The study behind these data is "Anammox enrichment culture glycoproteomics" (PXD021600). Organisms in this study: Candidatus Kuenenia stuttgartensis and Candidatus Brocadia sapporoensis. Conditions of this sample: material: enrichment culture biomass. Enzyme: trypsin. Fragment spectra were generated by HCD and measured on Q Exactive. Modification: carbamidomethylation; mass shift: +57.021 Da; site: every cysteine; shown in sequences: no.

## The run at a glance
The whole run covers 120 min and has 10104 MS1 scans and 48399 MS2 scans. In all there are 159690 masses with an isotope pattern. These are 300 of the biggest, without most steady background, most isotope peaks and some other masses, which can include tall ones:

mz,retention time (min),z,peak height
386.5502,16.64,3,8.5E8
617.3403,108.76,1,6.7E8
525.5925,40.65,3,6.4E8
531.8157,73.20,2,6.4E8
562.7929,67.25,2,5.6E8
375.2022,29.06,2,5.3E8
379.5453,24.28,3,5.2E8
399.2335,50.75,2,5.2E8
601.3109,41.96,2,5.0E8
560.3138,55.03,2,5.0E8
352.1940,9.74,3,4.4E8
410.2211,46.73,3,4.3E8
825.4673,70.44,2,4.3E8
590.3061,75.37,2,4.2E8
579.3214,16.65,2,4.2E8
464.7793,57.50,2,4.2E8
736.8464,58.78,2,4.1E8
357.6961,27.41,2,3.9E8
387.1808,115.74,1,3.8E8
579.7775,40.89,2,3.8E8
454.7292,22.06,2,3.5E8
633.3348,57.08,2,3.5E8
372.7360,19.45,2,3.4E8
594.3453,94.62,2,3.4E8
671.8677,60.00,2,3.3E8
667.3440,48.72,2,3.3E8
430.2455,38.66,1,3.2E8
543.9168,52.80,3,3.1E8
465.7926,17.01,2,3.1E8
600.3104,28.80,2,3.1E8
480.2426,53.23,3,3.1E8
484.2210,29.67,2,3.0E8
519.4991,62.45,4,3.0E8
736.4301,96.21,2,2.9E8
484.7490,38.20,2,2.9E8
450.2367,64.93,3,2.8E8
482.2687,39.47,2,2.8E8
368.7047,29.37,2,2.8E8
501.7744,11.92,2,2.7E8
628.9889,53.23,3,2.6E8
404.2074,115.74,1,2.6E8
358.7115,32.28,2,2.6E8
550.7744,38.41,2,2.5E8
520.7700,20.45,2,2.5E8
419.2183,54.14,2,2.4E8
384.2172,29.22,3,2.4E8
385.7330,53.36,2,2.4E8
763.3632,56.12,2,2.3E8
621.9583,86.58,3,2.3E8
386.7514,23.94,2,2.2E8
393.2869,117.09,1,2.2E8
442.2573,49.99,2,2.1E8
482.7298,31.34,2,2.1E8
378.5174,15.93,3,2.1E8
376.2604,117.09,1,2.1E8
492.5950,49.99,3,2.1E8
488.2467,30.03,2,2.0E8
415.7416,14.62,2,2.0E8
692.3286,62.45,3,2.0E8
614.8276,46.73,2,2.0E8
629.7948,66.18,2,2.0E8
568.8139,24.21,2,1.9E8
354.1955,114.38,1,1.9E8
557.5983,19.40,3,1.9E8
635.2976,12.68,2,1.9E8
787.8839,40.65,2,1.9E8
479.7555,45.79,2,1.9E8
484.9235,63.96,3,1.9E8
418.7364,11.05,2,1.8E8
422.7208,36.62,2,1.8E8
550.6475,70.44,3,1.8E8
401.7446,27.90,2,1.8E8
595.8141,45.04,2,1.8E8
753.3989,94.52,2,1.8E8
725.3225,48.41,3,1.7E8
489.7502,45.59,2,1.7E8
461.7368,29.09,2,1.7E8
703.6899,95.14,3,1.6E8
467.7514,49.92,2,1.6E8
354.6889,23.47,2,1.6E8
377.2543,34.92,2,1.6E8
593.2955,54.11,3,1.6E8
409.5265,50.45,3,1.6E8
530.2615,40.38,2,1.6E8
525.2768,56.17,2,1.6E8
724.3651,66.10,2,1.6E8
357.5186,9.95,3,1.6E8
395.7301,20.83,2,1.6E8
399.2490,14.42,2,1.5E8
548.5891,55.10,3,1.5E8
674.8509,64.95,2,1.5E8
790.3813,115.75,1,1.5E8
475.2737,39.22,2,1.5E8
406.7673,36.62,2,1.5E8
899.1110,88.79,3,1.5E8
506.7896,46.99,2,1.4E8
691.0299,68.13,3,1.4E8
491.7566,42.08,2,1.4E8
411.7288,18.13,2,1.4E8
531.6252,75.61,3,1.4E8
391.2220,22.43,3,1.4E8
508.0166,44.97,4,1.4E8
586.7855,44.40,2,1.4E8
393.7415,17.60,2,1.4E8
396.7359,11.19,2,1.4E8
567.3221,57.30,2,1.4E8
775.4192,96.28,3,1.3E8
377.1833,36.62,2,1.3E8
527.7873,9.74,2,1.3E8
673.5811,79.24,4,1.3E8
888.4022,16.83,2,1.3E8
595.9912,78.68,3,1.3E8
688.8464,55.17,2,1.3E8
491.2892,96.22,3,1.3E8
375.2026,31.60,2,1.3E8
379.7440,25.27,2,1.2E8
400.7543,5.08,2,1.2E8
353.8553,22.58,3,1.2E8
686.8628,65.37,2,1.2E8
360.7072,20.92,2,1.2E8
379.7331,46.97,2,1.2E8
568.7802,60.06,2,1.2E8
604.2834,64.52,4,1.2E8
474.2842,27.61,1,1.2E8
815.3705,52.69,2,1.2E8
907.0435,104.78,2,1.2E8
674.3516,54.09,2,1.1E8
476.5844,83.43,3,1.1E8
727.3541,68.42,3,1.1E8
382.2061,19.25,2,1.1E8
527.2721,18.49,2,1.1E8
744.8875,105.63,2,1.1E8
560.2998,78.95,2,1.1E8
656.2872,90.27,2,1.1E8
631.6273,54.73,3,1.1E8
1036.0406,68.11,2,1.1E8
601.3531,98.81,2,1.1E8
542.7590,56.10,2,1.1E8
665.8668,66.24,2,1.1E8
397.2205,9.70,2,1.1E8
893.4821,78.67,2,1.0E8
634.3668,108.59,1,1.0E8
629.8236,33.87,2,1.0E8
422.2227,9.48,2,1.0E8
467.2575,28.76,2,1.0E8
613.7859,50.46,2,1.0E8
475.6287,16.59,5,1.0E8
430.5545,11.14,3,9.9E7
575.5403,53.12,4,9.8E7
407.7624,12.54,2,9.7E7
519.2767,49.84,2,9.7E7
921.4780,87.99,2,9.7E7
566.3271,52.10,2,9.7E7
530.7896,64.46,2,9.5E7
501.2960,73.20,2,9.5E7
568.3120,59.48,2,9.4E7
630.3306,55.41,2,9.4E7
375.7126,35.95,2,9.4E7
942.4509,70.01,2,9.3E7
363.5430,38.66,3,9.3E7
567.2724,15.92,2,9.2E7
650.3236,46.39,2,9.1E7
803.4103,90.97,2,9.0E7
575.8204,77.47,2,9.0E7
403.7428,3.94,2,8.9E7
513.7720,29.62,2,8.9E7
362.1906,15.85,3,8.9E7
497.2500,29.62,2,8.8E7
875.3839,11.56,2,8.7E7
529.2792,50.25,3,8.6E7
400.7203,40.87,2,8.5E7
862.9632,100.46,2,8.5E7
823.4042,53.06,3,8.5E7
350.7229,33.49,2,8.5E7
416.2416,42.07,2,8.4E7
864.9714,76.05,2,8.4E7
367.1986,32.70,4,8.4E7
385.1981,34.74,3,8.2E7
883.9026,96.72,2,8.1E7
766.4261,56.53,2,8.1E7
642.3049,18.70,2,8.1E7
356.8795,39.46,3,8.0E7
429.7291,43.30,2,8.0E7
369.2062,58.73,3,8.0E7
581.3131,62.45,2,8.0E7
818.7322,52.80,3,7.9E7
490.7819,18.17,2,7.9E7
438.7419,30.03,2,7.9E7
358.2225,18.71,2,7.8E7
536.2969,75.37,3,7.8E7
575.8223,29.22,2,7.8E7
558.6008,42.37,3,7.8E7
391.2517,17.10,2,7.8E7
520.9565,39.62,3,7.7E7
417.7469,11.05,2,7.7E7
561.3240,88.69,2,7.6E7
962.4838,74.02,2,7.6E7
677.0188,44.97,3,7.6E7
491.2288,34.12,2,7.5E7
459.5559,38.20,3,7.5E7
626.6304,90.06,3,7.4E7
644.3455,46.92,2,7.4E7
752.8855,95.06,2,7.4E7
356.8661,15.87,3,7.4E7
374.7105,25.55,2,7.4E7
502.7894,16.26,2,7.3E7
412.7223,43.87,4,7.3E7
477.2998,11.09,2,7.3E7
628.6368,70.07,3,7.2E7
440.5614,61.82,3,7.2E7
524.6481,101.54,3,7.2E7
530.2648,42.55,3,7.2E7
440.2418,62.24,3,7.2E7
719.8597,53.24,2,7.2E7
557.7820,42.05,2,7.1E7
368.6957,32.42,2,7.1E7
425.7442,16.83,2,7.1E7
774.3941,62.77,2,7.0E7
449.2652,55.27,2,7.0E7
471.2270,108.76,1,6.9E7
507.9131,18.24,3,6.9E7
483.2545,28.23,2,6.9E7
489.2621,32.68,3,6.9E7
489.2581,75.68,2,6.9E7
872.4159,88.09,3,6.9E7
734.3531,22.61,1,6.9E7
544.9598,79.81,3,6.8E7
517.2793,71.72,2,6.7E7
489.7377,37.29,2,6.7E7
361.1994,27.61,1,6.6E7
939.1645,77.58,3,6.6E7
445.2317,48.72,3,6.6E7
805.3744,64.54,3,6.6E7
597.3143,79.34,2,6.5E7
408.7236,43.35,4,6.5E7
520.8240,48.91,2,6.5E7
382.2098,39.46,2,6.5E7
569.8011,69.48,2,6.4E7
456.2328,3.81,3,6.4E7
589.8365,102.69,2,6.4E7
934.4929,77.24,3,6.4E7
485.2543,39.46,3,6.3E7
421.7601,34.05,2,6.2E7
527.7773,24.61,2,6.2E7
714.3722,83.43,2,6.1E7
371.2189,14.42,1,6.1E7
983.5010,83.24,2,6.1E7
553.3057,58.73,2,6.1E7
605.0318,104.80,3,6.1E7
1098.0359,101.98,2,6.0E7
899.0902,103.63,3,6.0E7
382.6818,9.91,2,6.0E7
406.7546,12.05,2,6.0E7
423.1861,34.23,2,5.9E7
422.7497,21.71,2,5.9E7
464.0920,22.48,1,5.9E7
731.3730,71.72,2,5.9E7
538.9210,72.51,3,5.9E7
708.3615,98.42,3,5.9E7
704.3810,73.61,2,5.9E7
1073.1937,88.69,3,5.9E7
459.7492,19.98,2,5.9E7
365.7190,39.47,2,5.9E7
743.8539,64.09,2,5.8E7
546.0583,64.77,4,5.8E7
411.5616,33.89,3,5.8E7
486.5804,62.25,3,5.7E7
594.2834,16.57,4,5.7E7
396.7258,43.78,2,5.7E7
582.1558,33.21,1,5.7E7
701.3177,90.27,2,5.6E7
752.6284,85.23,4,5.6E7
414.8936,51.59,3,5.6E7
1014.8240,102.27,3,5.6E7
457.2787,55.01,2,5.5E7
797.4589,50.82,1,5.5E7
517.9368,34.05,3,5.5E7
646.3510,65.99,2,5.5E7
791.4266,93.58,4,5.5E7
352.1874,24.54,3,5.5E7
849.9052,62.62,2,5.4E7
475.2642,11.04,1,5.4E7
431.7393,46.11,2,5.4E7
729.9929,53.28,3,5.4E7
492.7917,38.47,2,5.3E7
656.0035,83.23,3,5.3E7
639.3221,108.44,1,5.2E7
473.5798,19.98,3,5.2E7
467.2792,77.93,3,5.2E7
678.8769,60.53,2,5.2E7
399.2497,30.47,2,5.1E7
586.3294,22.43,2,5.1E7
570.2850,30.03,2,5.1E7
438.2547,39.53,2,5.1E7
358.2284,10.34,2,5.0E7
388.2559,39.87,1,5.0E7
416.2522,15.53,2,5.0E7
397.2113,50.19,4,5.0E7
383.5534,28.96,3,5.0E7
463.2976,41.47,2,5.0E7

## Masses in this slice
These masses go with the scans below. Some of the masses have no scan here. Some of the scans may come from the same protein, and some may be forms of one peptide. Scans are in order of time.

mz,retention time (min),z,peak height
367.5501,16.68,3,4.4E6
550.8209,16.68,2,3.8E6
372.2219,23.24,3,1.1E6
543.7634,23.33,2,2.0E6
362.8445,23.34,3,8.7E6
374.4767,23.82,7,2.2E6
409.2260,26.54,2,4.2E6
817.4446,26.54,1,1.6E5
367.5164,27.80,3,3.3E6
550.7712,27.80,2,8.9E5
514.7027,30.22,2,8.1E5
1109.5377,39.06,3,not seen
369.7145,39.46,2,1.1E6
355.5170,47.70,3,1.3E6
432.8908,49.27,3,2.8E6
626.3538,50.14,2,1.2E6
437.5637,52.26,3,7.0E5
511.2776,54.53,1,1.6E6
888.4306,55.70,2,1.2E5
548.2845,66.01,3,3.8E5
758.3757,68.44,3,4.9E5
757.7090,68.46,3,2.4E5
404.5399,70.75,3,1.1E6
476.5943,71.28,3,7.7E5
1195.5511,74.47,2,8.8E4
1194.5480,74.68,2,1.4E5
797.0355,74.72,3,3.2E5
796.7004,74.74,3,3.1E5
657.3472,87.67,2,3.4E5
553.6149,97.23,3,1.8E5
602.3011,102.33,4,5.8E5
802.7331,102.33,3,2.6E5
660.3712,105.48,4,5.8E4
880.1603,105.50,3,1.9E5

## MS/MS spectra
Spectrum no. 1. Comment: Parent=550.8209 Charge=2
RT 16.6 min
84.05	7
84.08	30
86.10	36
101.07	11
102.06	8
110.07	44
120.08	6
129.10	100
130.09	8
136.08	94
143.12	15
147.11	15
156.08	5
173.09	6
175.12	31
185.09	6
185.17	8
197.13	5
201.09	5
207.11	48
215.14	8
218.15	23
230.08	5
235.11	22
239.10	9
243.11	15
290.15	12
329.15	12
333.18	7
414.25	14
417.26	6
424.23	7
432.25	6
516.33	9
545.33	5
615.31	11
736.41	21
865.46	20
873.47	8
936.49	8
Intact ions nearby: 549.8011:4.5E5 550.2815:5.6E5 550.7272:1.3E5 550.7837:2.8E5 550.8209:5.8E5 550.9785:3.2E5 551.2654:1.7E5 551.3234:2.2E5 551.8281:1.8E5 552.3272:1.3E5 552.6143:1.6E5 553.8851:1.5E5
Match: VKDNVIVDAK [99%]
Source protein: Scaffold protein (nifU, Q1PY51, Kuenenia stuttgartiensis)
Marked peaks: 129.10 [y1-H2O], 86.10 [L/I immonium], 84.08 [K-NH3 immonium], 218.15 [y2], 147.11 [y1], 873.47 [y8], 130.09 [y1-NH3], 333.18 [y3], 432.25 [y4], 545.33 [y5]
Probably mixed in: YAEGYVNKR (2+), giving 175.12 [y1], 235.11 [b2], 417.26 [y3], 516.33 [y4], 736.41 [y6], 865.46 [y7], 936.49 [y8]

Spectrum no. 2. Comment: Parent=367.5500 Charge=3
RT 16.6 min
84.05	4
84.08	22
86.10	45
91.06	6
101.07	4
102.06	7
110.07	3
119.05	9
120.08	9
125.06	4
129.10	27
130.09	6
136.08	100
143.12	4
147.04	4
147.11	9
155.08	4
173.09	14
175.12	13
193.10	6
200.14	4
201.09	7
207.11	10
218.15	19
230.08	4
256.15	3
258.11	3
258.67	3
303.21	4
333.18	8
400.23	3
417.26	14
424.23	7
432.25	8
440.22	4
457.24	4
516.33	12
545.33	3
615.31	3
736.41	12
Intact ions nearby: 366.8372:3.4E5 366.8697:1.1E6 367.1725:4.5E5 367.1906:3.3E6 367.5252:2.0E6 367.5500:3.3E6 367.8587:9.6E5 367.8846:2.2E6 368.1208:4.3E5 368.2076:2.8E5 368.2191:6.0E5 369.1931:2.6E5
Same neutral mass as scan 1, at another charge and at about the same time. Shared peaks include scan 1's y1, y2, y3, y4 and y5.
Match: VKDNVIVDAK [99%]
Source protein: Scaffold protein (nifU, Q1PY51, Kuenenia stuttgartiensis)
Marked peaks: 86.10 [L/I immonium], 129.10 [y1-H2O], 84.08 [K-NH3 immonium], 218.15 [y2], 147.11 [y1], 432.25 [y4], 333.18 [y3], 130.09 [y1-NH3], 200.14 [y2-H2O], 440.22 [b4-NH3], 457.24 [b4], 545.33 [y5]

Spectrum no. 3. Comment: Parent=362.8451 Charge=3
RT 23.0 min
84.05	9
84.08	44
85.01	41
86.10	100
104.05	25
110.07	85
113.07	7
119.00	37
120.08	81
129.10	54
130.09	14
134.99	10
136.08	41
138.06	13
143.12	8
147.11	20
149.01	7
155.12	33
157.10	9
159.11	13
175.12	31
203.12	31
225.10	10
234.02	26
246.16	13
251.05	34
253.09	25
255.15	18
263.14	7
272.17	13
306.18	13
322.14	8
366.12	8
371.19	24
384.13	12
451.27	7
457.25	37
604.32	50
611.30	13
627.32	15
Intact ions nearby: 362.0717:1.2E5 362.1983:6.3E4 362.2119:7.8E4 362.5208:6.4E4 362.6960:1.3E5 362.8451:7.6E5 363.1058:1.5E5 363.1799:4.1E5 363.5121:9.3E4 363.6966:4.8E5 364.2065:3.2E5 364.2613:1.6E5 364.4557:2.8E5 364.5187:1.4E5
Match: VMDHFANPR [99%]
Source protein: Scaffold protein (nifU, Q1PY51, Kuenenia stuttgartiensis)
Marked peaks: 110.07 [H immonium], 120.08 [F immonium], 604.32 [y5], 457.25 [y4], 203.12 [a2], 175.12 [y1], 104.05 [M immonium], 371.19 [y6(2+)], 255.15 [y2-NH3], 272.17 [y2], 384.13 [int(MDH)]

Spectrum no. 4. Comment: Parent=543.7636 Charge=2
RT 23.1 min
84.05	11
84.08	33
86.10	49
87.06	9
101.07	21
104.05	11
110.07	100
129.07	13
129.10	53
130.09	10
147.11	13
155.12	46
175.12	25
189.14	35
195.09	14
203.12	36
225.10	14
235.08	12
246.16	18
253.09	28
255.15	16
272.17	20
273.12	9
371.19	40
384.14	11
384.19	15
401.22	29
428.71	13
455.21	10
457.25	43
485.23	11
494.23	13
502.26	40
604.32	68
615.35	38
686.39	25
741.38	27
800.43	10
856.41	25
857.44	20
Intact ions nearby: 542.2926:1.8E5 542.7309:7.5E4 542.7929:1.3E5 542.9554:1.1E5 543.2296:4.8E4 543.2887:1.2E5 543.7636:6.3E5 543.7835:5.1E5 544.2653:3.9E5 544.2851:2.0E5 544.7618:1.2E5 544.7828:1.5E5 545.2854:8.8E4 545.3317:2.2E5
The same neutral mass as scan 3, at another charge and at about the same time. The peaks in common include scan 3's y1, y2, y4, y5 and y6(2+).
Match: VMDHFANPR [99%]
Source protein: Scaffold protein (nifU, Q1PY51, Kuenenia stuttgartiensis)
Marked peaks: 110.07 [H immonium], 604.32 [y5], 457.25 [y4], 371.19 [y6(2+)], 203.12 [a2], 253.09 [int(DH)], 741.38 [y6], 856.41 [y7], 175.12 [y1], 272.17 [y2], 255.15 [y2-NH3], 225.10 [int(DH-CO)], 494.23 [y8(2+)], 428.71 [y7(2+)], 485.23 [y8-H2O(2+)], 104.05 [M immonium], 87.06 [N immonium]

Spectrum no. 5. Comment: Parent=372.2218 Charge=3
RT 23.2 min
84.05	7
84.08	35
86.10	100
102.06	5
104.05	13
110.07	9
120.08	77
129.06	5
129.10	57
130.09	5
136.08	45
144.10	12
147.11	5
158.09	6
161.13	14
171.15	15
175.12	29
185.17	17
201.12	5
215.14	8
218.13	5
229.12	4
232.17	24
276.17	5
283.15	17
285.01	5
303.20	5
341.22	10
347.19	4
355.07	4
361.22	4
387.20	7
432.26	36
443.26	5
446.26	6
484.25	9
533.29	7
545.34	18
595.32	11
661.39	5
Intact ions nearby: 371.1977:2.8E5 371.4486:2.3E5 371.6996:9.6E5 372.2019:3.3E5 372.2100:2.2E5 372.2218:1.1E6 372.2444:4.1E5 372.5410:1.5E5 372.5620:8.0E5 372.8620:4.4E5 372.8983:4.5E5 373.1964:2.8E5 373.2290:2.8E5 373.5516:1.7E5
Match: no confident match

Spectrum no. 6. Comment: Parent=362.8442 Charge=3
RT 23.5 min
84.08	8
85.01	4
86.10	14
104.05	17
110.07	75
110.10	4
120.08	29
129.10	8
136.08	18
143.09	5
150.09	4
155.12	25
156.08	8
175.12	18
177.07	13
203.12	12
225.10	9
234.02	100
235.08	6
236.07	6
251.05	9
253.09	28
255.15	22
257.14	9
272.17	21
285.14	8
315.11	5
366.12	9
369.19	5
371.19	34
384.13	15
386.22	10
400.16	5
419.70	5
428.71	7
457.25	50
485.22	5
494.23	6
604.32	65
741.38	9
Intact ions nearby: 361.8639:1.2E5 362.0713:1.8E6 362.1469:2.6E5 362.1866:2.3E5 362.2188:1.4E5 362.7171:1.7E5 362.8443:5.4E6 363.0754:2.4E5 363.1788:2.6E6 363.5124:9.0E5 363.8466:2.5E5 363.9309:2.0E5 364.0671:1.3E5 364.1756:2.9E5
The same neutral mass as scan 4, at another charge and at about the same time. The peaks in common include that scan's y1, y2, y4, y5, y6, y6(2+), y7(2+) and y8(2+).
Match: VMDHFANPR [99%]
Source protein: Scaffold protein (nifU, Q1PY51, Kuenenia stuttgartiensis)
Marked peaks: 110.07 [H immonium], 604.32 [y5], 457.25 [y4], 371.19 [y6(2+)], 120.08 [F immonium], 253.09 [int(DH)], 255.15 [y2-NH3], 272.17 [y2], 175.12 [y1], 104.05 [M immonium], 384.13 [int(MDH)], 203.12 [a2], 386.22 [y3], 257.14 [int(HF-CO)], 225.10 [int(DH-CO)], 741.38 [y6], 285.14 [int(HF)], 428.71 [y7(2+)], 494.23 [y8(2+)], 400.16 [int(DHF)], 419.70 [y7-H2O(2+)], 369.19 [y3-NH3], 485.22 [y8-H2O(2+)]

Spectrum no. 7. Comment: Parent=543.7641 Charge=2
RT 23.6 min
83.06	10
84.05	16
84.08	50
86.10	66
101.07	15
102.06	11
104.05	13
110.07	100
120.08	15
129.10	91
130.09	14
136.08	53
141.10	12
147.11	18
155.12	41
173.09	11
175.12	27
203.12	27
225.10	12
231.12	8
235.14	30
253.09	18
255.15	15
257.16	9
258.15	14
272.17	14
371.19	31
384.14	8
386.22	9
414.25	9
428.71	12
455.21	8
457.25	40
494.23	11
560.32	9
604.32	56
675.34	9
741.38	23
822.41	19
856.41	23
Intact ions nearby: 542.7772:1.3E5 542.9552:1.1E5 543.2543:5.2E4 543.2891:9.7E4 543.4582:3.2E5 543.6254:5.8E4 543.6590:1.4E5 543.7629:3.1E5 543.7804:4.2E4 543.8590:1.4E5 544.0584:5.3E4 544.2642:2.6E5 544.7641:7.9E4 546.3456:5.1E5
The same neutral mass as scan 3, at another charge. Recurring here: that scan's y1, y2, y4, y5 and y6(2+).
Match: VMDHFANPR [99%]
Source protein: Scaffold protein (nifU, Q1PY51, Kuenenia stuttgartiensis)
Marked peaks: 110.07 [H immonium], 604.32 [y5], 457.25 [y4], 371.19 [y6(2+)], 175.12 [y1], 203.12 [a2], 741.38 [y6], 856.41 [y7], 253.09 [int(DH)], 120.08 [F immonium], 255.15 [y2-NH3], 272.17 [y2], 104.05 [M immonium], 428.71 [y7(2+)], 225.10 [int(DH-CO)], 494.23 [y8(2+)], 386.22 [y3], 384.14 [int(MDH)], 231.12 [b2]

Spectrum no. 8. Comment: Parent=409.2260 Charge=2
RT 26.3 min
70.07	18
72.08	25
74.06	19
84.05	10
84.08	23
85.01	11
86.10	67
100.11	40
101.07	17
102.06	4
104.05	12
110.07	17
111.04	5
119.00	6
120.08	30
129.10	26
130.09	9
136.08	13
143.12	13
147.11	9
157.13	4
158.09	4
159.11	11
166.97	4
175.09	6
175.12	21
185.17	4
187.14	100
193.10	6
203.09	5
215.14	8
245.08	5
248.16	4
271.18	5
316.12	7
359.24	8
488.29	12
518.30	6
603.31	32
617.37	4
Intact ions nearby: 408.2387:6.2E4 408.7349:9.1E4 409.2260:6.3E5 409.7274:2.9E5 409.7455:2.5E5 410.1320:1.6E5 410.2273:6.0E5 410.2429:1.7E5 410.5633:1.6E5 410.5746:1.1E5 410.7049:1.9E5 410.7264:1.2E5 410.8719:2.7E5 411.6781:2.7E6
Match: TLDEALR [99%]
Source protein: Scaffold protein (nifU, Q1PY51, Kuenenia stuttgartiensis)
Marked peaks: 187.14 [a2], 86.10 [L/I immonium], 603.31 [y5], 175.12 [y1], 74.06 [a1], 488.29 [y4], 84.05 [E-H2O immonium], 215.14 [b2], 359.24 [y3], 316.12 [int(DEA)], 271.18 [y2-NH3], 245.08 [int(DE)], 158.09 [y1-NH3], 102.06 [E immonium]

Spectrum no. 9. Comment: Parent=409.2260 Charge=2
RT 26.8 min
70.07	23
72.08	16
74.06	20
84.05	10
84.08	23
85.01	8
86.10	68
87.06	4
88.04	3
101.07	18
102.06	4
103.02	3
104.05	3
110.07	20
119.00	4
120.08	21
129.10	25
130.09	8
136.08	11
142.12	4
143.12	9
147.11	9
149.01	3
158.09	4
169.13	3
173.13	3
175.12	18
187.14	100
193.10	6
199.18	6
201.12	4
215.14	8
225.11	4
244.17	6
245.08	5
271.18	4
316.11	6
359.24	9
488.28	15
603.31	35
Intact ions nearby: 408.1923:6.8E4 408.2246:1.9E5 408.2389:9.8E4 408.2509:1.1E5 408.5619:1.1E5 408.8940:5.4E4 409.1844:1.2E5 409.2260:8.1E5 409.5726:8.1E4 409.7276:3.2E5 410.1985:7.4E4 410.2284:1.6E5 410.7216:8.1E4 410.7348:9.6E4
Same precursor as scan 8 and at about the same time. The peaks in common include scan 8's b2, y1, y3, y4 and y5.
Match: TLDEALR [99%]
Source protein: Scaffold protein (nifU, Q1PY51, Kuenenia stuttgartiensis)
Marked peaks: 187.14 [a2], 86.10 [L/I immonium], 603.31 [y5], 74.06 [a1], 175.12 [y1], 488.28 [y4], 84.05 [E-H2O immonium], 359.24 [y3], 215.14 [b2], 316.11 [int(DEA)], 245.08 [int(DE)], 158.09 [y1-NH3], 271.18 [y2-NH3], 102.06 [E immonium], 88.04 [D immonium]

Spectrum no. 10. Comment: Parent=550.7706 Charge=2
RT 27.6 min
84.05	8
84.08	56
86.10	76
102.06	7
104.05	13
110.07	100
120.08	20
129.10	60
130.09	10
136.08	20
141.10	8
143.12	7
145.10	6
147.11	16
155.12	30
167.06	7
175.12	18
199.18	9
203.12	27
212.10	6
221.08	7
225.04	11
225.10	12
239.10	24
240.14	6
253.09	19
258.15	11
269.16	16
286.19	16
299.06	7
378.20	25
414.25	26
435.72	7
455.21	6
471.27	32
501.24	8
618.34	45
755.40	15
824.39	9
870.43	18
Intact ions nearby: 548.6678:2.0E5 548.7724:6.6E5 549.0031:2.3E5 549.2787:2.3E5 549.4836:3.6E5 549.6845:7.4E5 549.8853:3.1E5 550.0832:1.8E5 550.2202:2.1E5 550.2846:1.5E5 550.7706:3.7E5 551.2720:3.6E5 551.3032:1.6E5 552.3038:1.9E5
Against scan 7, the neutral mass is about 14.01 Da heavier. Moved by the same mass, divided by the ion's charge: that scan's y2 to 286.19, y4 to 471.27, y5 to 618.34, y6 to 755.40, y6(2+) to 378.20.
Match: VMDHFANPR(me) [60%]; or another sequence or form [40%]
Source protein: Scaffold protein (nifU, Q1PY51, Kuenenia stuttgartiensis), if the peptide is right
Marked peaks: 110.07 [H immonium], 618.34 [y5], 471.27 [y4], 203.12 [a2], 378.20 [y6(2+)], 120.08 [F immonium], 253.09 [int(DH)], 870.43 [y7], 269.16 [y2-NH3], 286.19 [y2], 755.40 [y6], 104.05 [M immonium], 225.10 [int(DH-CO)], 501.24 [y8(2+)], 435.72 [y7(2+)], 212.10 [int(NP)]

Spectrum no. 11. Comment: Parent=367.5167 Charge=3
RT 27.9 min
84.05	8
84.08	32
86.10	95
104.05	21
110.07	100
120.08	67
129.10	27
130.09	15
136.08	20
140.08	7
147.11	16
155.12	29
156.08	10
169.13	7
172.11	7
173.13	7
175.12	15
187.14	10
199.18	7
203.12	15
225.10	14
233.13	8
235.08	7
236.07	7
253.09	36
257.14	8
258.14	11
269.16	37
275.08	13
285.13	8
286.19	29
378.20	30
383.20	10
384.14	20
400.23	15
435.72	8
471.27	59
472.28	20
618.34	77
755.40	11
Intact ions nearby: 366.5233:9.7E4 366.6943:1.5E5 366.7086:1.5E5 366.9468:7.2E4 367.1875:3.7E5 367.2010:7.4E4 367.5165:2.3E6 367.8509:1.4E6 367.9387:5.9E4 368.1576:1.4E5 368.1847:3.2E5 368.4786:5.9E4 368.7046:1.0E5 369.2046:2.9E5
Against scan 7, this peptide measures about 14.01 Da heavier. Moved by the same mass: that scan's y2 to 286.19, y3 to 400.23, y4 to 471.27, y5 to 618.34, y6 to 755.40.
Match: VMDHFANPR(me) [70%]; or another sequence or form [30%]
Source protein: Scaffold protein (nifU, Q1PY51, Kuenenia stuttgartiensis), if the peptide is right
Marked peaks: 110.07 [H immonium], 618.34 [y5], 120.08 [F immonium], 471.27 [y4], 269.16 [y2-NH3], 253.09 [int(DH)], 378.20 [y6(2+)], 286.19 [y2], 104.05 [M immonium], 384.14 [int(MDH)], 400.23 [y3], 203.12 [a2], 225.10 [int(DH-CO)], 755.40 [y6], 383.20 [y3-NH3], 257.14 [int(HF-CO)], 435.72 [y7(2+)], 285.13 [int(HF)], 172.11 [y1-NH3]

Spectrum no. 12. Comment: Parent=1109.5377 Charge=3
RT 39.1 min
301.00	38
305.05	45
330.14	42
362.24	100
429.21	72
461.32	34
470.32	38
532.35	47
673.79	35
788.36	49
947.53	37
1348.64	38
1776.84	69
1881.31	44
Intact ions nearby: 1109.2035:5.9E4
Match: IVSQNVSSSASVSNTSPQSNSNSDSNDVAVSKK picked at isotope +2 [50%]; or another sequence or form [50%]
Source protein: Flagellar protein FlaG (KsCSTR_40690, A0A2C9CIY7, Kuenenia stuttgartiensis), if the peptide is right
Marked peaks: 362.24 [y3], 429.21 [int(VSQN)], 1776.84 [y17], 532.35 [y5], 330.14 [int(SQN)], 947.53 [y9], 461.32 [y4]

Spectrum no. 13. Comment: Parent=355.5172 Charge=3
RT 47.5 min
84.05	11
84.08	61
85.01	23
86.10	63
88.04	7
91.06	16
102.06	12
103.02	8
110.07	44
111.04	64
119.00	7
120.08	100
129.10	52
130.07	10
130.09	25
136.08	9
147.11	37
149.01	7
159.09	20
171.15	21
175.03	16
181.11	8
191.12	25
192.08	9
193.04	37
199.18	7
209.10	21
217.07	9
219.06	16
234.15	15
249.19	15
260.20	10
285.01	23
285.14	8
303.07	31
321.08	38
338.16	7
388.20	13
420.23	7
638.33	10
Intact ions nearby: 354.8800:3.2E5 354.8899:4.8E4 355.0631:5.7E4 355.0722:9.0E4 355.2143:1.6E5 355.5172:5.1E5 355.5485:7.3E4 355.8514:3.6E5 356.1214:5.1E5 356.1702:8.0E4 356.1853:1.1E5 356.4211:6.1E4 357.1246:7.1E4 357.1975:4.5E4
Match: AFAHFAWSK [99%]
Source protein: Small ribosomal subunit protein uS7 (rpsG, Q1Q142, Kuenenia stuttgartiensis)
Marked peaks: 120.08 [F immonium], 84.08 [K-NH3 immonium], 129.10 [y1-H2O], 110.07 [H immonium], 147.11 [y1], 191.12 [a2], 130.09 [y1-NH3], 159.09 [W immonium], 234.15 [y2], 388.20 [y6(2+)], 638.33 [y5], 420.23 [y3]

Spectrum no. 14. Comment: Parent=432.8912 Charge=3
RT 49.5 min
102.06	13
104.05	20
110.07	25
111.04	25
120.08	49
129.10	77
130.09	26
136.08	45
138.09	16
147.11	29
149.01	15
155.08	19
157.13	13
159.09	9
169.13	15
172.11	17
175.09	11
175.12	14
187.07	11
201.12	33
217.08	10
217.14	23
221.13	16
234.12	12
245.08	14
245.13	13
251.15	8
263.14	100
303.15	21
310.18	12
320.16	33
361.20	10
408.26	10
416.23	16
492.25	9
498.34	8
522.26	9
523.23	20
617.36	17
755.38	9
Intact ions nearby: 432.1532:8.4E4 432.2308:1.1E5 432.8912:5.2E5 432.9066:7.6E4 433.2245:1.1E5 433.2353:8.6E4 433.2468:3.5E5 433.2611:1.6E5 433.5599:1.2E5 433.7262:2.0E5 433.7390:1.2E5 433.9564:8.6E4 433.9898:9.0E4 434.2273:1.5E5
Match: LADELMDAYKK [60%]; or another sequence or form [40%]
Source protein: Small ribosomal subunit protein uS7 (rpsG, Q1Q142, Kuenenia stuttgartiensis), if the peptide is right
Marked peaks: 129.10 [y1-H2O], 136.08 [Y immonium], 147.11 [y1], 130.09 [y1-NH3], 104.05 [M immonium], 102.06 [E immonium], 157.13 [a2], 755.38 [y6]

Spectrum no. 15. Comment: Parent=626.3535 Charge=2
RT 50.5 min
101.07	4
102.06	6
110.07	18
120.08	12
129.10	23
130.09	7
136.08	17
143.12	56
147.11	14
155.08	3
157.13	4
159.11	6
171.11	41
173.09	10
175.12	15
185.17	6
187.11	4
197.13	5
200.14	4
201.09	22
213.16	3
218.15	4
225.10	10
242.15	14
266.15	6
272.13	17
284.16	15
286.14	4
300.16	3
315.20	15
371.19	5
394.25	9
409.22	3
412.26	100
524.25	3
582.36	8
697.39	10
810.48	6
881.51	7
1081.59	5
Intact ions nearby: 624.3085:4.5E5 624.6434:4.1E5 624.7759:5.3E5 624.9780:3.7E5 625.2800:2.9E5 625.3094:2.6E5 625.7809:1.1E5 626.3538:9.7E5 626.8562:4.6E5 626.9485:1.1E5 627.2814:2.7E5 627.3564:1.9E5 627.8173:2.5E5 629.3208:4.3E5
Match: AVAEALDGLPPAK [99%]
Source protein: Scaffold protein (nifU, Q1PY51, Kuenenia stuttgartiensis)
Marked peaks: 412.26 [y4], 143.12 [a2], 171.11 [b2], 129.10 [y1-H2O], 201.09 [int(AE)], 272.13 [int(AEA)], 315.20 [y3], 242.15 [b3], 147.11 [y1], 173.09 [int(AE-CO)], 697.39 [y7], 394.25 [y4-H2O], 582.36 [y6], 130.09 [y1-NH3], 881.51 [y9], 102.06 [E immonium], 266.15 [int(PPA)], 810.48 [y8], 1081.59 [y11], 371.19 [b4], 218.15 [y2], 286.14 [int(LDG)], 200.14 [y2-H2O], 300.16 [int(VAE)]

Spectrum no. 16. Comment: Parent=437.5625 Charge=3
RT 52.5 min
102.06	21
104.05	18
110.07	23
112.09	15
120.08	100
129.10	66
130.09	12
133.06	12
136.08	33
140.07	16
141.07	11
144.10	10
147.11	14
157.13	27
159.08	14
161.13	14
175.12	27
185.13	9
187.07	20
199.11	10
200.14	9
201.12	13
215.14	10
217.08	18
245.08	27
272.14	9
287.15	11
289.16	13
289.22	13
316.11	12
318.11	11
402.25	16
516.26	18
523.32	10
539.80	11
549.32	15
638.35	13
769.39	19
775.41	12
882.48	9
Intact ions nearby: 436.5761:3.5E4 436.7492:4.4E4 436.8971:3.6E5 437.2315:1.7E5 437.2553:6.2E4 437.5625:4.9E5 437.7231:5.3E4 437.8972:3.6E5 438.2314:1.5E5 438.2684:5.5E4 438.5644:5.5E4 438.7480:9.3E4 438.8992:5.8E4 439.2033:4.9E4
Match: LADELMDAYK(me)K [90%]
Source protein: Small ribosomal subunit protein uS7 (rpsG, Q1Q142, Kuenenia stuttgartiensis)
Marked peaks: 129.10 [y1-H2O], 136.08 [Y immonium], 157.13 [a2], 102.06 [E immonium], 769.39 [y6], 104.05 [M immonium], 147.11 [y1], 289.22 [y2], 638.35 [y5], 316.11 [int(ADE)], 130.09 [y1-NH3], 318.11 [int(MDA)], 523.32 [y4], 185.13 [b2], 882.48 [y7]

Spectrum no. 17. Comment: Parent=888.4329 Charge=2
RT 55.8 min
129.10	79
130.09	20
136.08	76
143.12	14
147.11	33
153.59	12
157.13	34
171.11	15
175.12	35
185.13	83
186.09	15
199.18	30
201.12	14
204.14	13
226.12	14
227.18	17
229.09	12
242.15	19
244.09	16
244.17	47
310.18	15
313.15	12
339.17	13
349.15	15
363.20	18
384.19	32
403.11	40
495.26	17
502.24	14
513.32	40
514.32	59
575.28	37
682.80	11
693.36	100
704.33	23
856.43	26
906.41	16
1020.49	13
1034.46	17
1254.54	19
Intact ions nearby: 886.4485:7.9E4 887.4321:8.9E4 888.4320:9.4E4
Match: IAVENNNYYPTNAYK picked at isotope +2 [85%]; or another sequence or form [15%]
Source protein: Xylose isomerase-like TIM barrel domain-containing protein (kustc0620, Q1PVW1, Kuenenia stuttgartiensis)
Marked peaks: 693.36 [y6], 185.13 [b2], 129.10 [y1-H2O], 136.08 [Y immonium], 157.13 [a2], 147.11 [y1], 384.19 [int(PTNA)], 856.43 [y7], 130.09 [y1-NH3], 495.26 [y4], 349.15 [int(NAY)], 310.18 [y2], 313.15 [int(PTN)]

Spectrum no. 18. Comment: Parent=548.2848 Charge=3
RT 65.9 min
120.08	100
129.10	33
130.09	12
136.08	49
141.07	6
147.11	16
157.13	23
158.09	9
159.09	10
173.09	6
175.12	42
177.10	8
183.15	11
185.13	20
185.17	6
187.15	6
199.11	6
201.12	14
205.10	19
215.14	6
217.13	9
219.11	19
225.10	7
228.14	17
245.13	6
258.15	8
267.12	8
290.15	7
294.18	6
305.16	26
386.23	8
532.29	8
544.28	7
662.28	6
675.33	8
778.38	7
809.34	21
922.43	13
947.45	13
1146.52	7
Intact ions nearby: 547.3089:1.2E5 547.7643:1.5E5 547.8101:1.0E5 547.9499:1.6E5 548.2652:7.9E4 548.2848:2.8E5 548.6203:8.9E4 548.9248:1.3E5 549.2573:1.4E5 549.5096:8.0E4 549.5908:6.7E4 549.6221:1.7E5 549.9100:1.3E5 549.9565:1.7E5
Match: IATPISHLFENEDR picked at isotope +1 [99%]
Source protein: Xylose isomerase-like TIM barrel domain-containing protein (kustc0620, Q1PVW1, Kuenenia stuttgartiensis)
Marked peaks: 120.08 [F immonium], 175.12 [y1], 157.13 [a2], 809.34 [y6], 185.13 [b2], 201.12 [int(IS)], 922.43 [y7], 158.09 [y1-NH3], 267.12 [y4(2+)], 1146.52 [y9], 290.15 [y2], 225.10 [int(SH)], 173.09 [int(AT)], 199.11 [int(TP)], 662.28 [y5]

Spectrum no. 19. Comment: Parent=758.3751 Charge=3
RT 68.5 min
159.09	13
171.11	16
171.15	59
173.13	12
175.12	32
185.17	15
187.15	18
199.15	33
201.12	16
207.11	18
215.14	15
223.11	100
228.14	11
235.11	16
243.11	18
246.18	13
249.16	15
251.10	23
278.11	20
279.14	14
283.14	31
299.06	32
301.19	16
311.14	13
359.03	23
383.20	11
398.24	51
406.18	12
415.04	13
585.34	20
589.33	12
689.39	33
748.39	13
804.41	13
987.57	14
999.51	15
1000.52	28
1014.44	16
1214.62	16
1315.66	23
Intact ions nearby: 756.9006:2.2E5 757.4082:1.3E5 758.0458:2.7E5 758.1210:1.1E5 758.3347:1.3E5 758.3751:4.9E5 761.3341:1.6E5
Match: SYYNQMAQAN(deam)LGNKVDEVVK picked at isotope +1 [10%]; or SYYN(deam)QMAQANLGNKVDEVVK picked at isotope +1 [10%]; or SYYNQMAQANLGN(deam)KVDEVVK picked at isotope +1 [10%]; or another sequence or form [70%]
Source protein: Flagellar protein FlaG (KsCSTR_40690, A0A2C9CIY7, Kuenenia stuttgartiensis), if the peptide is right
Marked peaks (top candidate): 223.11 [a2], 251.10 [b2], 246.18 [y2], 589.33 [y5], 173.13 [y3(2+)]

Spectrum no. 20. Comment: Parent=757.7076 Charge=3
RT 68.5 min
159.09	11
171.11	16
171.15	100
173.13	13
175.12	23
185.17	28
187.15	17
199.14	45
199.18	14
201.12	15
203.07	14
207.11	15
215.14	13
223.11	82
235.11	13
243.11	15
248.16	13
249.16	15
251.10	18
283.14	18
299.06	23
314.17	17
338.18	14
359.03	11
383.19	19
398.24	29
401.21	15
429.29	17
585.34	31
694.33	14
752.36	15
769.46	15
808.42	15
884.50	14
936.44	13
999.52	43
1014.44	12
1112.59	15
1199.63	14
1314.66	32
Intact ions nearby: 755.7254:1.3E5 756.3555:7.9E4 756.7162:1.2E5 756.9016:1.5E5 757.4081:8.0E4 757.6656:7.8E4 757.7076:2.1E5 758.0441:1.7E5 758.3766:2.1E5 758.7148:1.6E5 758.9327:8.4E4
Match: SYYNQMAQANLGNKVDEVVK [35%]; or another sequence or form [65%]
Source protein: Flagellar protein FlaG (KsCSTR_40690, A0A2C9CIY7, Kuenenia stuttgartiensis), if the peptide is right
Marked peaks: 223.11 [a2], 251.10 [b2], 808.42 [y15(2+)], 173.13 [y3(2+)]

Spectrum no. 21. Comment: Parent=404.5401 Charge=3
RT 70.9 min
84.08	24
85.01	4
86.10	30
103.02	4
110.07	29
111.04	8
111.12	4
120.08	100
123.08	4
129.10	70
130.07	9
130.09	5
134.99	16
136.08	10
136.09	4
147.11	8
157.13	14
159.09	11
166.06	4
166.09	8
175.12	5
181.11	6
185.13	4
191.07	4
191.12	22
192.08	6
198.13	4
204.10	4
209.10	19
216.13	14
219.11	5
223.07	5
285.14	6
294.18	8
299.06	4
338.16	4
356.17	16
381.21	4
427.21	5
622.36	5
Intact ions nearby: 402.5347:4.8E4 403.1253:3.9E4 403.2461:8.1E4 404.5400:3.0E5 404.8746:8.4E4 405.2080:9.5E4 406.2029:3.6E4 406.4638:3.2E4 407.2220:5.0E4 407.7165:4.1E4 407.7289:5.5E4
Match: AFAHFAWSKF [98%]
Source protein: Small ribosomal subunit protein uS7 (rpsG, Q1Q142, Kuenenia stuttgartiensis)
Marked peaks: 120.08 [F immonium], 110.07 [H immonium], 84.08 [K-NH3 immonium], 191.12 [a2], 356.17 [int(FAH)], 159.09 [W immonium], 294.18 [y2], 166.09 [y1], 219.11 [b2], 427.21 [b4], 381.21 [y3]

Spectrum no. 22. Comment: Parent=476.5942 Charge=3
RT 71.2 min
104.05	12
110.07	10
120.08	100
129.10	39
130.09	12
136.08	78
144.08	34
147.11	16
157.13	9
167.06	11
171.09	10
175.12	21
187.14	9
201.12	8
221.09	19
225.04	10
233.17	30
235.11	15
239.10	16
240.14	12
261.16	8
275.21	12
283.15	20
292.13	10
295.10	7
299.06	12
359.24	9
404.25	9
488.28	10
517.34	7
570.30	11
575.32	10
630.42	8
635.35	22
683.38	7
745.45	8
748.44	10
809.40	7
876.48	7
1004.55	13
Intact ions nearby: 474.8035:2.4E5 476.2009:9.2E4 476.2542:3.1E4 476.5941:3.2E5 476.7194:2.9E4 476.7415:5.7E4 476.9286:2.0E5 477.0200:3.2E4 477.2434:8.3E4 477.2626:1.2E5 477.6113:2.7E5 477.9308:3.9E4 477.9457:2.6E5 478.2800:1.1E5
Match: IFYGAMDLIEKK [99%]
Source protein: Small ribosomal subunit protein uS7 (rpsG, Q1Q142, Kuenenia stuttgartiensis)
Marked peaks: 120.08 [F immonium], 136.08 [Y immonium], 129.10 [y1-H2O], 233.17 [a2], 221.09 [int(YG)], 147.11 [y1], 1004.55 [y9], 275.21 [y2], 104.05 [M immonium], 130.09 [y1-NH3], 292.13 [int(YGA)], 404.25 [y3], 745.45 [y6], 630.42 [y5], 261.16 [b2], 517.34 [y4], 876.48 [y7]

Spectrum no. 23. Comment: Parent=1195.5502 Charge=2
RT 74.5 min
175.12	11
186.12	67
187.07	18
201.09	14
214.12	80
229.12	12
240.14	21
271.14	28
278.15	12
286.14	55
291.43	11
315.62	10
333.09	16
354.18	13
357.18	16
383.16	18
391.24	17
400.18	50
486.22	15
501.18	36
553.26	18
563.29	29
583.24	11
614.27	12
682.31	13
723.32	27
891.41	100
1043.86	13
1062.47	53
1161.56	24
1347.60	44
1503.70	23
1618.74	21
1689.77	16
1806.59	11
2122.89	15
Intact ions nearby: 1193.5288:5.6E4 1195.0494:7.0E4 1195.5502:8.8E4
Match: NVGEVAEADGVGEVGNPACGDIMK picked at isotope +2 [99%]
Source protein: Scaffold protein (nifU, Q1PY51, Kuenenia stuttgartiensis)
Marked peaks: 891.41 [y8], 214.12 [b2], 186.12 [a2], 286.14 [int(VGE)], 1062.47 [y10], 400.18 [b4], 1347.60 [y13], 501.18 [int(PACGD)], 563.29 [y5], 271.14 [b3], 723.32 [y6], 1503.70 [y15], 1618.74 [y16], 553.26 [b6-NH3], 383.16 [b4-NH3], 187.07 [int(GE)], 391.24 [y3], 357.18 [int(GEVA)], 1689.77 [y17], 333.09 [int(CGD)], 201.09 [int(AE)], 682.31 [b7-NH3], 278.15 [y2], 229.12 [int(EV)], 614.27 [int(PACGDI)]

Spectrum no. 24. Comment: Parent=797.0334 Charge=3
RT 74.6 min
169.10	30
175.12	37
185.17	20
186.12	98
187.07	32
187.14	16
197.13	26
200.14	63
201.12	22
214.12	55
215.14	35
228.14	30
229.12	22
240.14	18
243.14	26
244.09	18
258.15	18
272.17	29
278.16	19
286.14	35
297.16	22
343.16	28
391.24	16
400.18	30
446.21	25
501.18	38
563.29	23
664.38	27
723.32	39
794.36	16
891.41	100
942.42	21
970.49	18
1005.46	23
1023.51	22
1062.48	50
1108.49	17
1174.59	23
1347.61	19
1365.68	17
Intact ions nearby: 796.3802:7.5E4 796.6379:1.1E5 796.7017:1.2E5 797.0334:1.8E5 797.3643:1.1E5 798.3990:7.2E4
Match: NVGEVAEADGVGEVGNPACGDIMK picked at isotope +1 [99%]
Source protein: Scaffold protein (nifU, Q1PY51, Kuenenia stuttgartiensis)
Marked peaks: 891.41 [y8], 186.12 [a2], 214.12 [b2], 1062.48 [y10], 723.32 [y6], 501.18 [int(PACGD)], 286.14 [int(VGE)], 187.07 [int(GE)], 400.18 [b4], 169.10 [int(PA)], 343.16 [int(ADGV)], 446.21 [y8(2+)], 1005.46 [y9], 563.29 [y5], 201.12 [int(EV-CO)], 229.12 [int(EV)], 942.42 [b10], 1347.61 [y13], 278.16 [y2], 244.09 [int(ADG)], 794.36 [y7], 391.24 [y3]

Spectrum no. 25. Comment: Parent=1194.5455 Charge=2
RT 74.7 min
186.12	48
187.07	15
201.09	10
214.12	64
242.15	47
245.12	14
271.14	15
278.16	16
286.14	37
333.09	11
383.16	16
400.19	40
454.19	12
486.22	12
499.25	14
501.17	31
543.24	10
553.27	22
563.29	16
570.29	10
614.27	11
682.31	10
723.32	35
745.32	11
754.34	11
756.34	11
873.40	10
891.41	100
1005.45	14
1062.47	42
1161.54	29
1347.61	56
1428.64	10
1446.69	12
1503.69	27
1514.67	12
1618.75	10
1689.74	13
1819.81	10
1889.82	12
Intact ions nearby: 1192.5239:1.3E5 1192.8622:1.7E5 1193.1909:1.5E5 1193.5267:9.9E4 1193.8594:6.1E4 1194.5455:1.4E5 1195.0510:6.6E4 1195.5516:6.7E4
Match: NVGEVAEADGVGEVGNPACGDIMK [99%]
Source protein: Scaffold protein (nifU, Q1PY51, Kuenenia stuttgartiensis)
Marked peaks: 891.41 [y8], 214.12 [b2], 1347.61 [y13], 186.12 [a2], 1062.47 [y10], 400.19 [b4], 286.14 [int(VGE)], 723.32 [y6], 1161.54 [y11], 1503.69 [y15], 553.27 [b6-NH3], 563.29 [y5], 278.16 [y2], 383.16 [b4-NH3], 187.07 [int(GE)], 271.14 [b3], 499.25 [b5], 1005.45 [y9], 1689.74 [y17], 1889.82 [y19], 1446.69 [y14], 614.27 [int(PACGDI)], 333.09 [int(CGD)], 873.40 [y8-H2O], 682.31 [b7-NH3], 570.29 [b6], 201.09 [int(AE)], 1428.64 [y14-H2O], 1618.75 [y16]

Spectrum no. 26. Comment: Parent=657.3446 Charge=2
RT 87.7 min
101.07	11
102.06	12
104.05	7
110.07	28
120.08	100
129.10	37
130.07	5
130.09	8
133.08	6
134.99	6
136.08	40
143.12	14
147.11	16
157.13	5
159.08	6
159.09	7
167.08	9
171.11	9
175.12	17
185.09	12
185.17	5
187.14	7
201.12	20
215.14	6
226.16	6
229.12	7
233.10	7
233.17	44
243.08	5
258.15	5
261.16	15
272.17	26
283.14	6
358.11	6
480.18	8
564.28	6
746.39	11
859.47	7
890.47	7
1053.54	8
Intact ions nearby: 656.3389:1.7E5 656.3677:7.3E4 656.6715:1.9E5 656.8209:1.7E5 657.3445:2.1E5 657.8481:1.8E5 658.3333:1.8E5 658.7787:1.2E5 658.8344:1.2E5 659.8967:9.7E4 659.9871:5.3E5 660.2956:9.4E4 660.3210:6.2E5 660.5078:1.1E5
Match: IFYGAMD(me)LIEK [30%]; or another sequence or form [70%]
Source protein: Small ribosomal subunit protein uS7 (rpsG, Q1Q142, Kuenenia stuttgartiensis), if the peptide is right
Marked peaks: 120.08 [F immonium], 233.17 [a2], 136.08 [Y immonium], 129.10 [y1-H2O], 147.11 [y1], 261.16 [b2], 102.06 [E immonium], 130.09 [y1-NH3], 1053.54 [y9], 890.47 [y8], 104.05 [M immonium], 258.15 [y2-H2O]

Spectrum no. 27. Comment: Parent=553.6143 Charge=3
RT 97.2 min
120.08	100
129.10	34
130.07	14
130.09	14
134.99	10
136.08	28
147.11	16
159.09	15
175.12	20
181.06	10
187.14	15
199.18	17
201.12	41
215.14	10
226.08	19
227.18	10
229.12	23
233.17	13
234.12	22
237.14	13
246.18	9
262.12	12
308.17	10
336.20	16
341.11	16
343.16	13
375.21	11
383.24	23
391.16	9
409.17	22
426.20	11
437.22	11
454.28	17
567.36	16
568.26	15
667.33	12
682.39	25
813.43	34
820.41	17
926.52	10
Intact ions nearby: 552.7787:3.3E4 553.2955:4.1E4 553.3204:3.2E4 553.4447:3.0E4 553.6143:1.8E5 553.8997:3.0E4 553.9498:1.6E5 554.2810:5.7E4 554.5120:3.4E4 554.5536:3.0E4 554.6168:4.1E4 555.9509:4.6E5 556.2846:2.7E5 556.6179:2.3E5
Match: ENDINFLMDIAHVK [99%]
Source protein: Xylose isomerase-like TIM barrel domain-containing protein (kustc0620, Q1PVW1, Kuenenia stuttgartiensis)
Marked peaks: 120.08 [F immonium], 129.10 [y1-H2O], 813.43 [y7], 682.39 [y6], 383.24 [y3], 226.08 [b2-H2O], 454.28 [y4], 567.36 [y5], 341.11 [b3-H2O], 147.11 [y1], 130.09 [y1-NH3], 343.16 [int(NDI)], 375.21 [int(INF)], 437.22 [int(DIAH)], 926.52 [y8], 308.17 [int(AHV)], 246.18 [y2]

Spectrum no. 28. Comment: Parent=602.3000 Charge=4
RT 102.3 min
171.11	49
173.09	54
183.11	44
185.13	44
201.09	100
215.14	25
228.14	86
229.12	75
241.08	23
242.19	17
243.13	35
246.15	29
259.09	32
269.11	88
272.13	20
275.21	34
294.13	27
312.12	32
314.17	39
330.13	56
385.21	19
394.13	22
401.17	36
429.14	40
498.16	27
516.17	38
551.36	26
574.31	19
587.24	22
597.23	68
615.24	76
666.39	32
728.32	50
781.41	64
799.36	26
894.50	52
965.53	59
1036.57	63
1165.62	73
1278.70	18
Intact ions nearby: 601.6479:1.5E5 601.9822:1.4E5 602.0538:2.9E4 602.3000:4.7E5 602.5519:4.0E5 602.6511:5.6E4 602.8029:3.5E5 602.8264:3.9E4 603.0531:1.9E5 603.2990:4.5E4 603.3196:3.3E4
Match: MHCSVLAEEAIEAAIDDYLKK [99%]
Source protein: Scaffold protein (nifU, Q1PY51, Kuenenia stuttgartiensis)
Marked peaks: 201.09 [int(AE)], 269.11 [b2], 615.24 [b5], 229.12 [int(ID)], 1165.62 [y10], 597.23 [b5-H2O], 781.41 [y6], 1036.57 [y9], 965.53 [y8], 330.13 [int(AEE)], 173.09 [int(AE-CO)], 894.50 [y7], 728.32 [b6], 185.13 [int(LA)], 429.14 [b3], 314.17 [int(LAE)], 516.17 [b4], 401.17 [int(AEEA)], 243.13 [int(IE)], 275.21 [y2], 259.09 [int(EE)], 666.39 [y5], 312.12 [int(AEE-H2O)], 498.16 [b4-H2O], 551.36 [y4], 799.36 [b7], 215.14 [int(IE-CO)], 241.08 [int(EE-H2O)], 394.13 [int(DDY)], 272.13 [int(EAA)], 385.21 [int(AIEA)], 574.31 [y10-H2O(2+)], 1278.70 [y11], 242.19 [int(LK)]

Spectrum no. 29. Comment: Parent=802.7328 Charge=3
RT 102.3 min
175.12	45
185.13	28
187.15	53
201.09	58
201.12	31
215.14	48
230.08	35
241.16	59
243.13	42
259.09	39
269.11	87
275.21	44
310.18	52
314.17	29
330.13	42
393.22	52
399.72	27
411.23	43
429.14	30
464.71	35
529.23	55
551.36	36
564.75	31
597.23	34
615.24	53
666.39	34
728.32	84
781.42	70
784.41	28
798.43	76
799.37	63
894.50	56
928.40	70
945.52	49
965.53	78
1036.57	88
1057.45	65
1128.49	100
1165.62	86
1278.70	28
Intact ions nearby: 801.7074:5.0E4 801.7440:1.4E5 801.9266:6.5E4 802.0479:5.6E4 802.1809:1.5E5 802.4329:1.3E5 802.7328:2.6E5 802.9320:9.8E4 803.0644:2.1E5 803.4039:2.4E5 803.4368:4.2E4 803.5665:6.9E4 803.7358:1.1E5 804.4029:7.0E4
Same neutral mass as scan 28, in a different charge state and at about the same time. The peaks in common include scan 28's y4, y5, y6, y7, y8, y9, y10 and y11.
Match: MHCSVLAEEAIEAAIDDYLKK [99%]
Source protein: Scaffold protein (nifU, Q1PY51, Kuenenia stuttgartiensis)
Marked peaks: 1128.49 [b10], 1036.57 [y9], 269.11 [b2], 1165.62 [y10], 728.32 [b6], 965.53 [y8], 781.42 [y6], 928.40 [b8], 1057.45 [b9], 201.09 [int(AE)], 894.50 [y7], 529.23 [b9(2+)], 615.24 [b5], 215.14 [int(IE-CO)], 275.21 [y2], 243.13 [int(IE)], 330.13 [int(AEE)], 259.09 [int(EE)], 551.36 [y4], 464.71 [b8(2+)], 666.39 [y5], 597.23 [b5-H2O], 564.75 [b10(2+)], 429.14 [b3], 314.17 [int(LAE)], 1278.70 [y11], 185.13 [int(LA)]

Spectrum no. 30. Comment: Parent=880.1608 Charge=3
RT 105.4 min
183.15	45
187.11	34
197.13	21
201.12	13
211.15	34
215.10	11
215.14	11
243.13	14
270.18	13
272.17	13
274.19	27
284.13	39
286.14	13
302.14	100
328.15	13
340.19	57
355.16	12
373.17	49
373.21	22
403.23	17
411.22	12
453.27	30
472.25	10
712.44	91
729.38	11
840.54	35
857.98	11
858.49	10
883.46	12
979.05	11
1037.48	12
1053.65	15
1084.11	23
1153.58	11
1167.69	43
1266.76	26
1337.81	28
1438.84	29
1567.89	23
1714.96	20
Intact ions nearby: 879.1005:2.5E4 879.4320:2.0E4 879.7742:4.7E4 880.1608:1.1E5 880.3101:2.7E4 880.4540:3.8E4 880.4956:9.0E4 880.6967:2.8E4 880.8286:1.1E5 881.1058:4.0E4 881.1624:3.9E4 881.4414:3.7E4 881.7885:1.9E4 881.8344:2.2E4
Match: VSDVAPIELFETAVNNVKPLVEVR [98%]
Source protein: Small ribosomal subunit protein uS7 (rpsG, Q1Q142, Kuenenia stuttgartiensis)
Marked peaks: 302.14 [b3], 712.44 [y6], 340.19 [int(PIE)], 373.17 [int(SDVA)], 183.15 [int(PI-CO)], 1167.69 [y10], 284.13 [b3-H2O], 840.54 [y7], 187.11 [b2], 211.15 [int(PI)], 453.27 [int(PIEL)], 1438.84 [y13], 1337.81 [y12], 274.19 [y2], 1266.76 [y11], 1084.11 [y19(2+)], 1567.89 [y14], 1714.96 [y15], 403.23 [y3], 1053.65 [y9], 243.13 [int(IE)], 286.14 [int(DVA)], 411.22 [int(APIE)], 215.10 [int(DV)], 729.38 [int(PIELFE)], 979.05 [y17(2+)], 215.14 [int(IE-CO)], 857.98 [y15(2+)], 472.25 [b5]

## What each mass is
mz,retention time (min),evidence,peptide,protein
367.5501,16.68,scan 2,VKDNVIVDAK,nifU
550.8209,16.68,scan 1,VKDNVIVDAK,nifU
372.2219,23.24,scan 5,unassigned,-
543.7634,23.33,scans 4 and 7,VMDHFANPR,nifU
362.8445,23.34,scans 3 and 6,VMDHFANPR,nifU
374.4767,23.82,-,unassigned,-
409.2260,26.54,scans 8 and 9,TLDEALR,nifU
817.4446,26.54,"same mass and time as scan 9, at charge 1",TLDEALR,nifU
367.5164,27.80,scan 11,VMDHFANPR(me) (uncertain),"nifU, if the peptide is right"
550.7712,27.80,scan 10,VMDHFANPR(me) (uncertain),"nifU, if the peptide is right"
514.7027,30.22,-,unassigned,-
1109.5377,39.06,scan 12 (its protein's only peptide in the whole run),IVSQNVSSSASVSNTSPQSNSNSDSNDVAVSKK picked at isotope +2 (uncertain),"Flagellar protein FlaG (A0A2C9CIY7), if the peptide is right (rests on one peptide)"
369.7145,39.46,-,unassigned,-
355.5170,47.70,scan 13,AFAHFAWSK,rpsG
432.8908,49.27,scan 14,LADELMDAYKK (uncertain),"rpsG, if the peptide is right"
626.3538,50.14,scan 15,AVAEALDGLPPAK,nifU
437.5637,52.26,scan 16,LADELMDAYK(me)K,rpsG
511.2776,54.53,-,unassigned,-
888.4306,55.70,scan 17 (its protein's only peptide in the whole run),IAVENNNYYPTNAYK picked at isotope +2,Xylose isomerase-like TIM barrel domain-containing protein (Q1PVW1) (rests on one peptide)
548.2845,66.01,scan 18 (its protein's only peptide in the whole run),IATPISHLFENEDR picked at isotope +1,Xylose isomerase-like TIM barrel domain-containing protein (Q1PVW1) (rests on one peptide)
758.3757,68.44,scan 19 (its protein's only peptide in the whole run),SYYNQMAQAN(deam)LGNKVDEVVK picked at isotope +1 (only a guess),"Flagellar protein FlaG (A0A2C9CIY7), if the peptide is right (rests on one peptide)"
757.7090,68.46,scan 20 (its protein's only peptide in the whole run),SYYNQMAQANLGNKVDEVVK (only a guess),"Flagellar protein FlaG (A0A2C9CIY7), if the peptide is right (rests on one peptide)"
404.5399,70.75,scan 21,AFAHFAWSKF,rpsG
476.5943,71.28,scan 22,IFYGAMDLIEKK,rpsG
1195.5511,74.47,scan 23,NVGEVAEADGVGEVGNPACGDIMK picked at isotope +2,nifU
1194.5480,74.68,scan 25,NVGEVAEADGVGEVGNPACGDIMK,nifU
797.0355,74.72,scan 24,NVGEVAEADGVGEVGNPACGDIMK picked at isotope +1,nifU
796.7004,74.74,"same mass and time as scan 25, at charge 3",NVGEVAEADGVGEVGNPACGDIMK,nifU
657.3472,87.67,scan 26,IFYGAMD(me)LIEK (only a guess),"rpsG, if the peptide is right"
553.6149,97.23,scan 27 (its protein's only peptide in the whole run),ENDINFLMDIAHVK,Xylose isomerase-like TIM barrel domain-containing protein (Q1PVW1) (rests on one peptide)
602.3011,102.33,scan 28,MHCSVLAEEAIEAAIDDYLKK,nifU
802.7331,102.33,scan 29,MHCSVLAEEAIEAAIDDYLKK,nifU
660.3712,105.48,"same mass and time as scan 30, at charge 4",VSDVAPIELFETAVNNVKPLVEVR,rpsG
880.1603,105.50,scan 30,VSDVAPIELFETAVNNVKPLVEVR,rpsG

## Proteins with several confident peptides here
- Scans 1, 2, 3, 4, 6, 7, 8, 9, 15, 23, 24, 25, 28 and 29: 6 peptides of Scaffold protein (nifU, Q1PY51, Kuenenia stuttgartiensis). These scans cover residues 7-39, 44-53, 77-83 and 88-121 of its 148 residues. Scans 10 and 11 may belong here too.
- Scans 13, 16, 21, 22 and 30: 5 peptides of Small ribosomal subunit protein uS7 (rpsG, Q1Q142, Kuenenia stuttgartiensis). These scans cover residues 42-77, 121-131 and 151-160 of its 160 residues. Scans 14 and 26 may belong here too.
- Scans 17, 18 and 27: 3 peptides of Xylose isomerase-like TIM barrel domain-containing protein (kustc0620, Q1PVW1, Kuenenia stuttgartiensis). These scans cover residues 4-17, 127-141 and 155-168 of its 255 residues.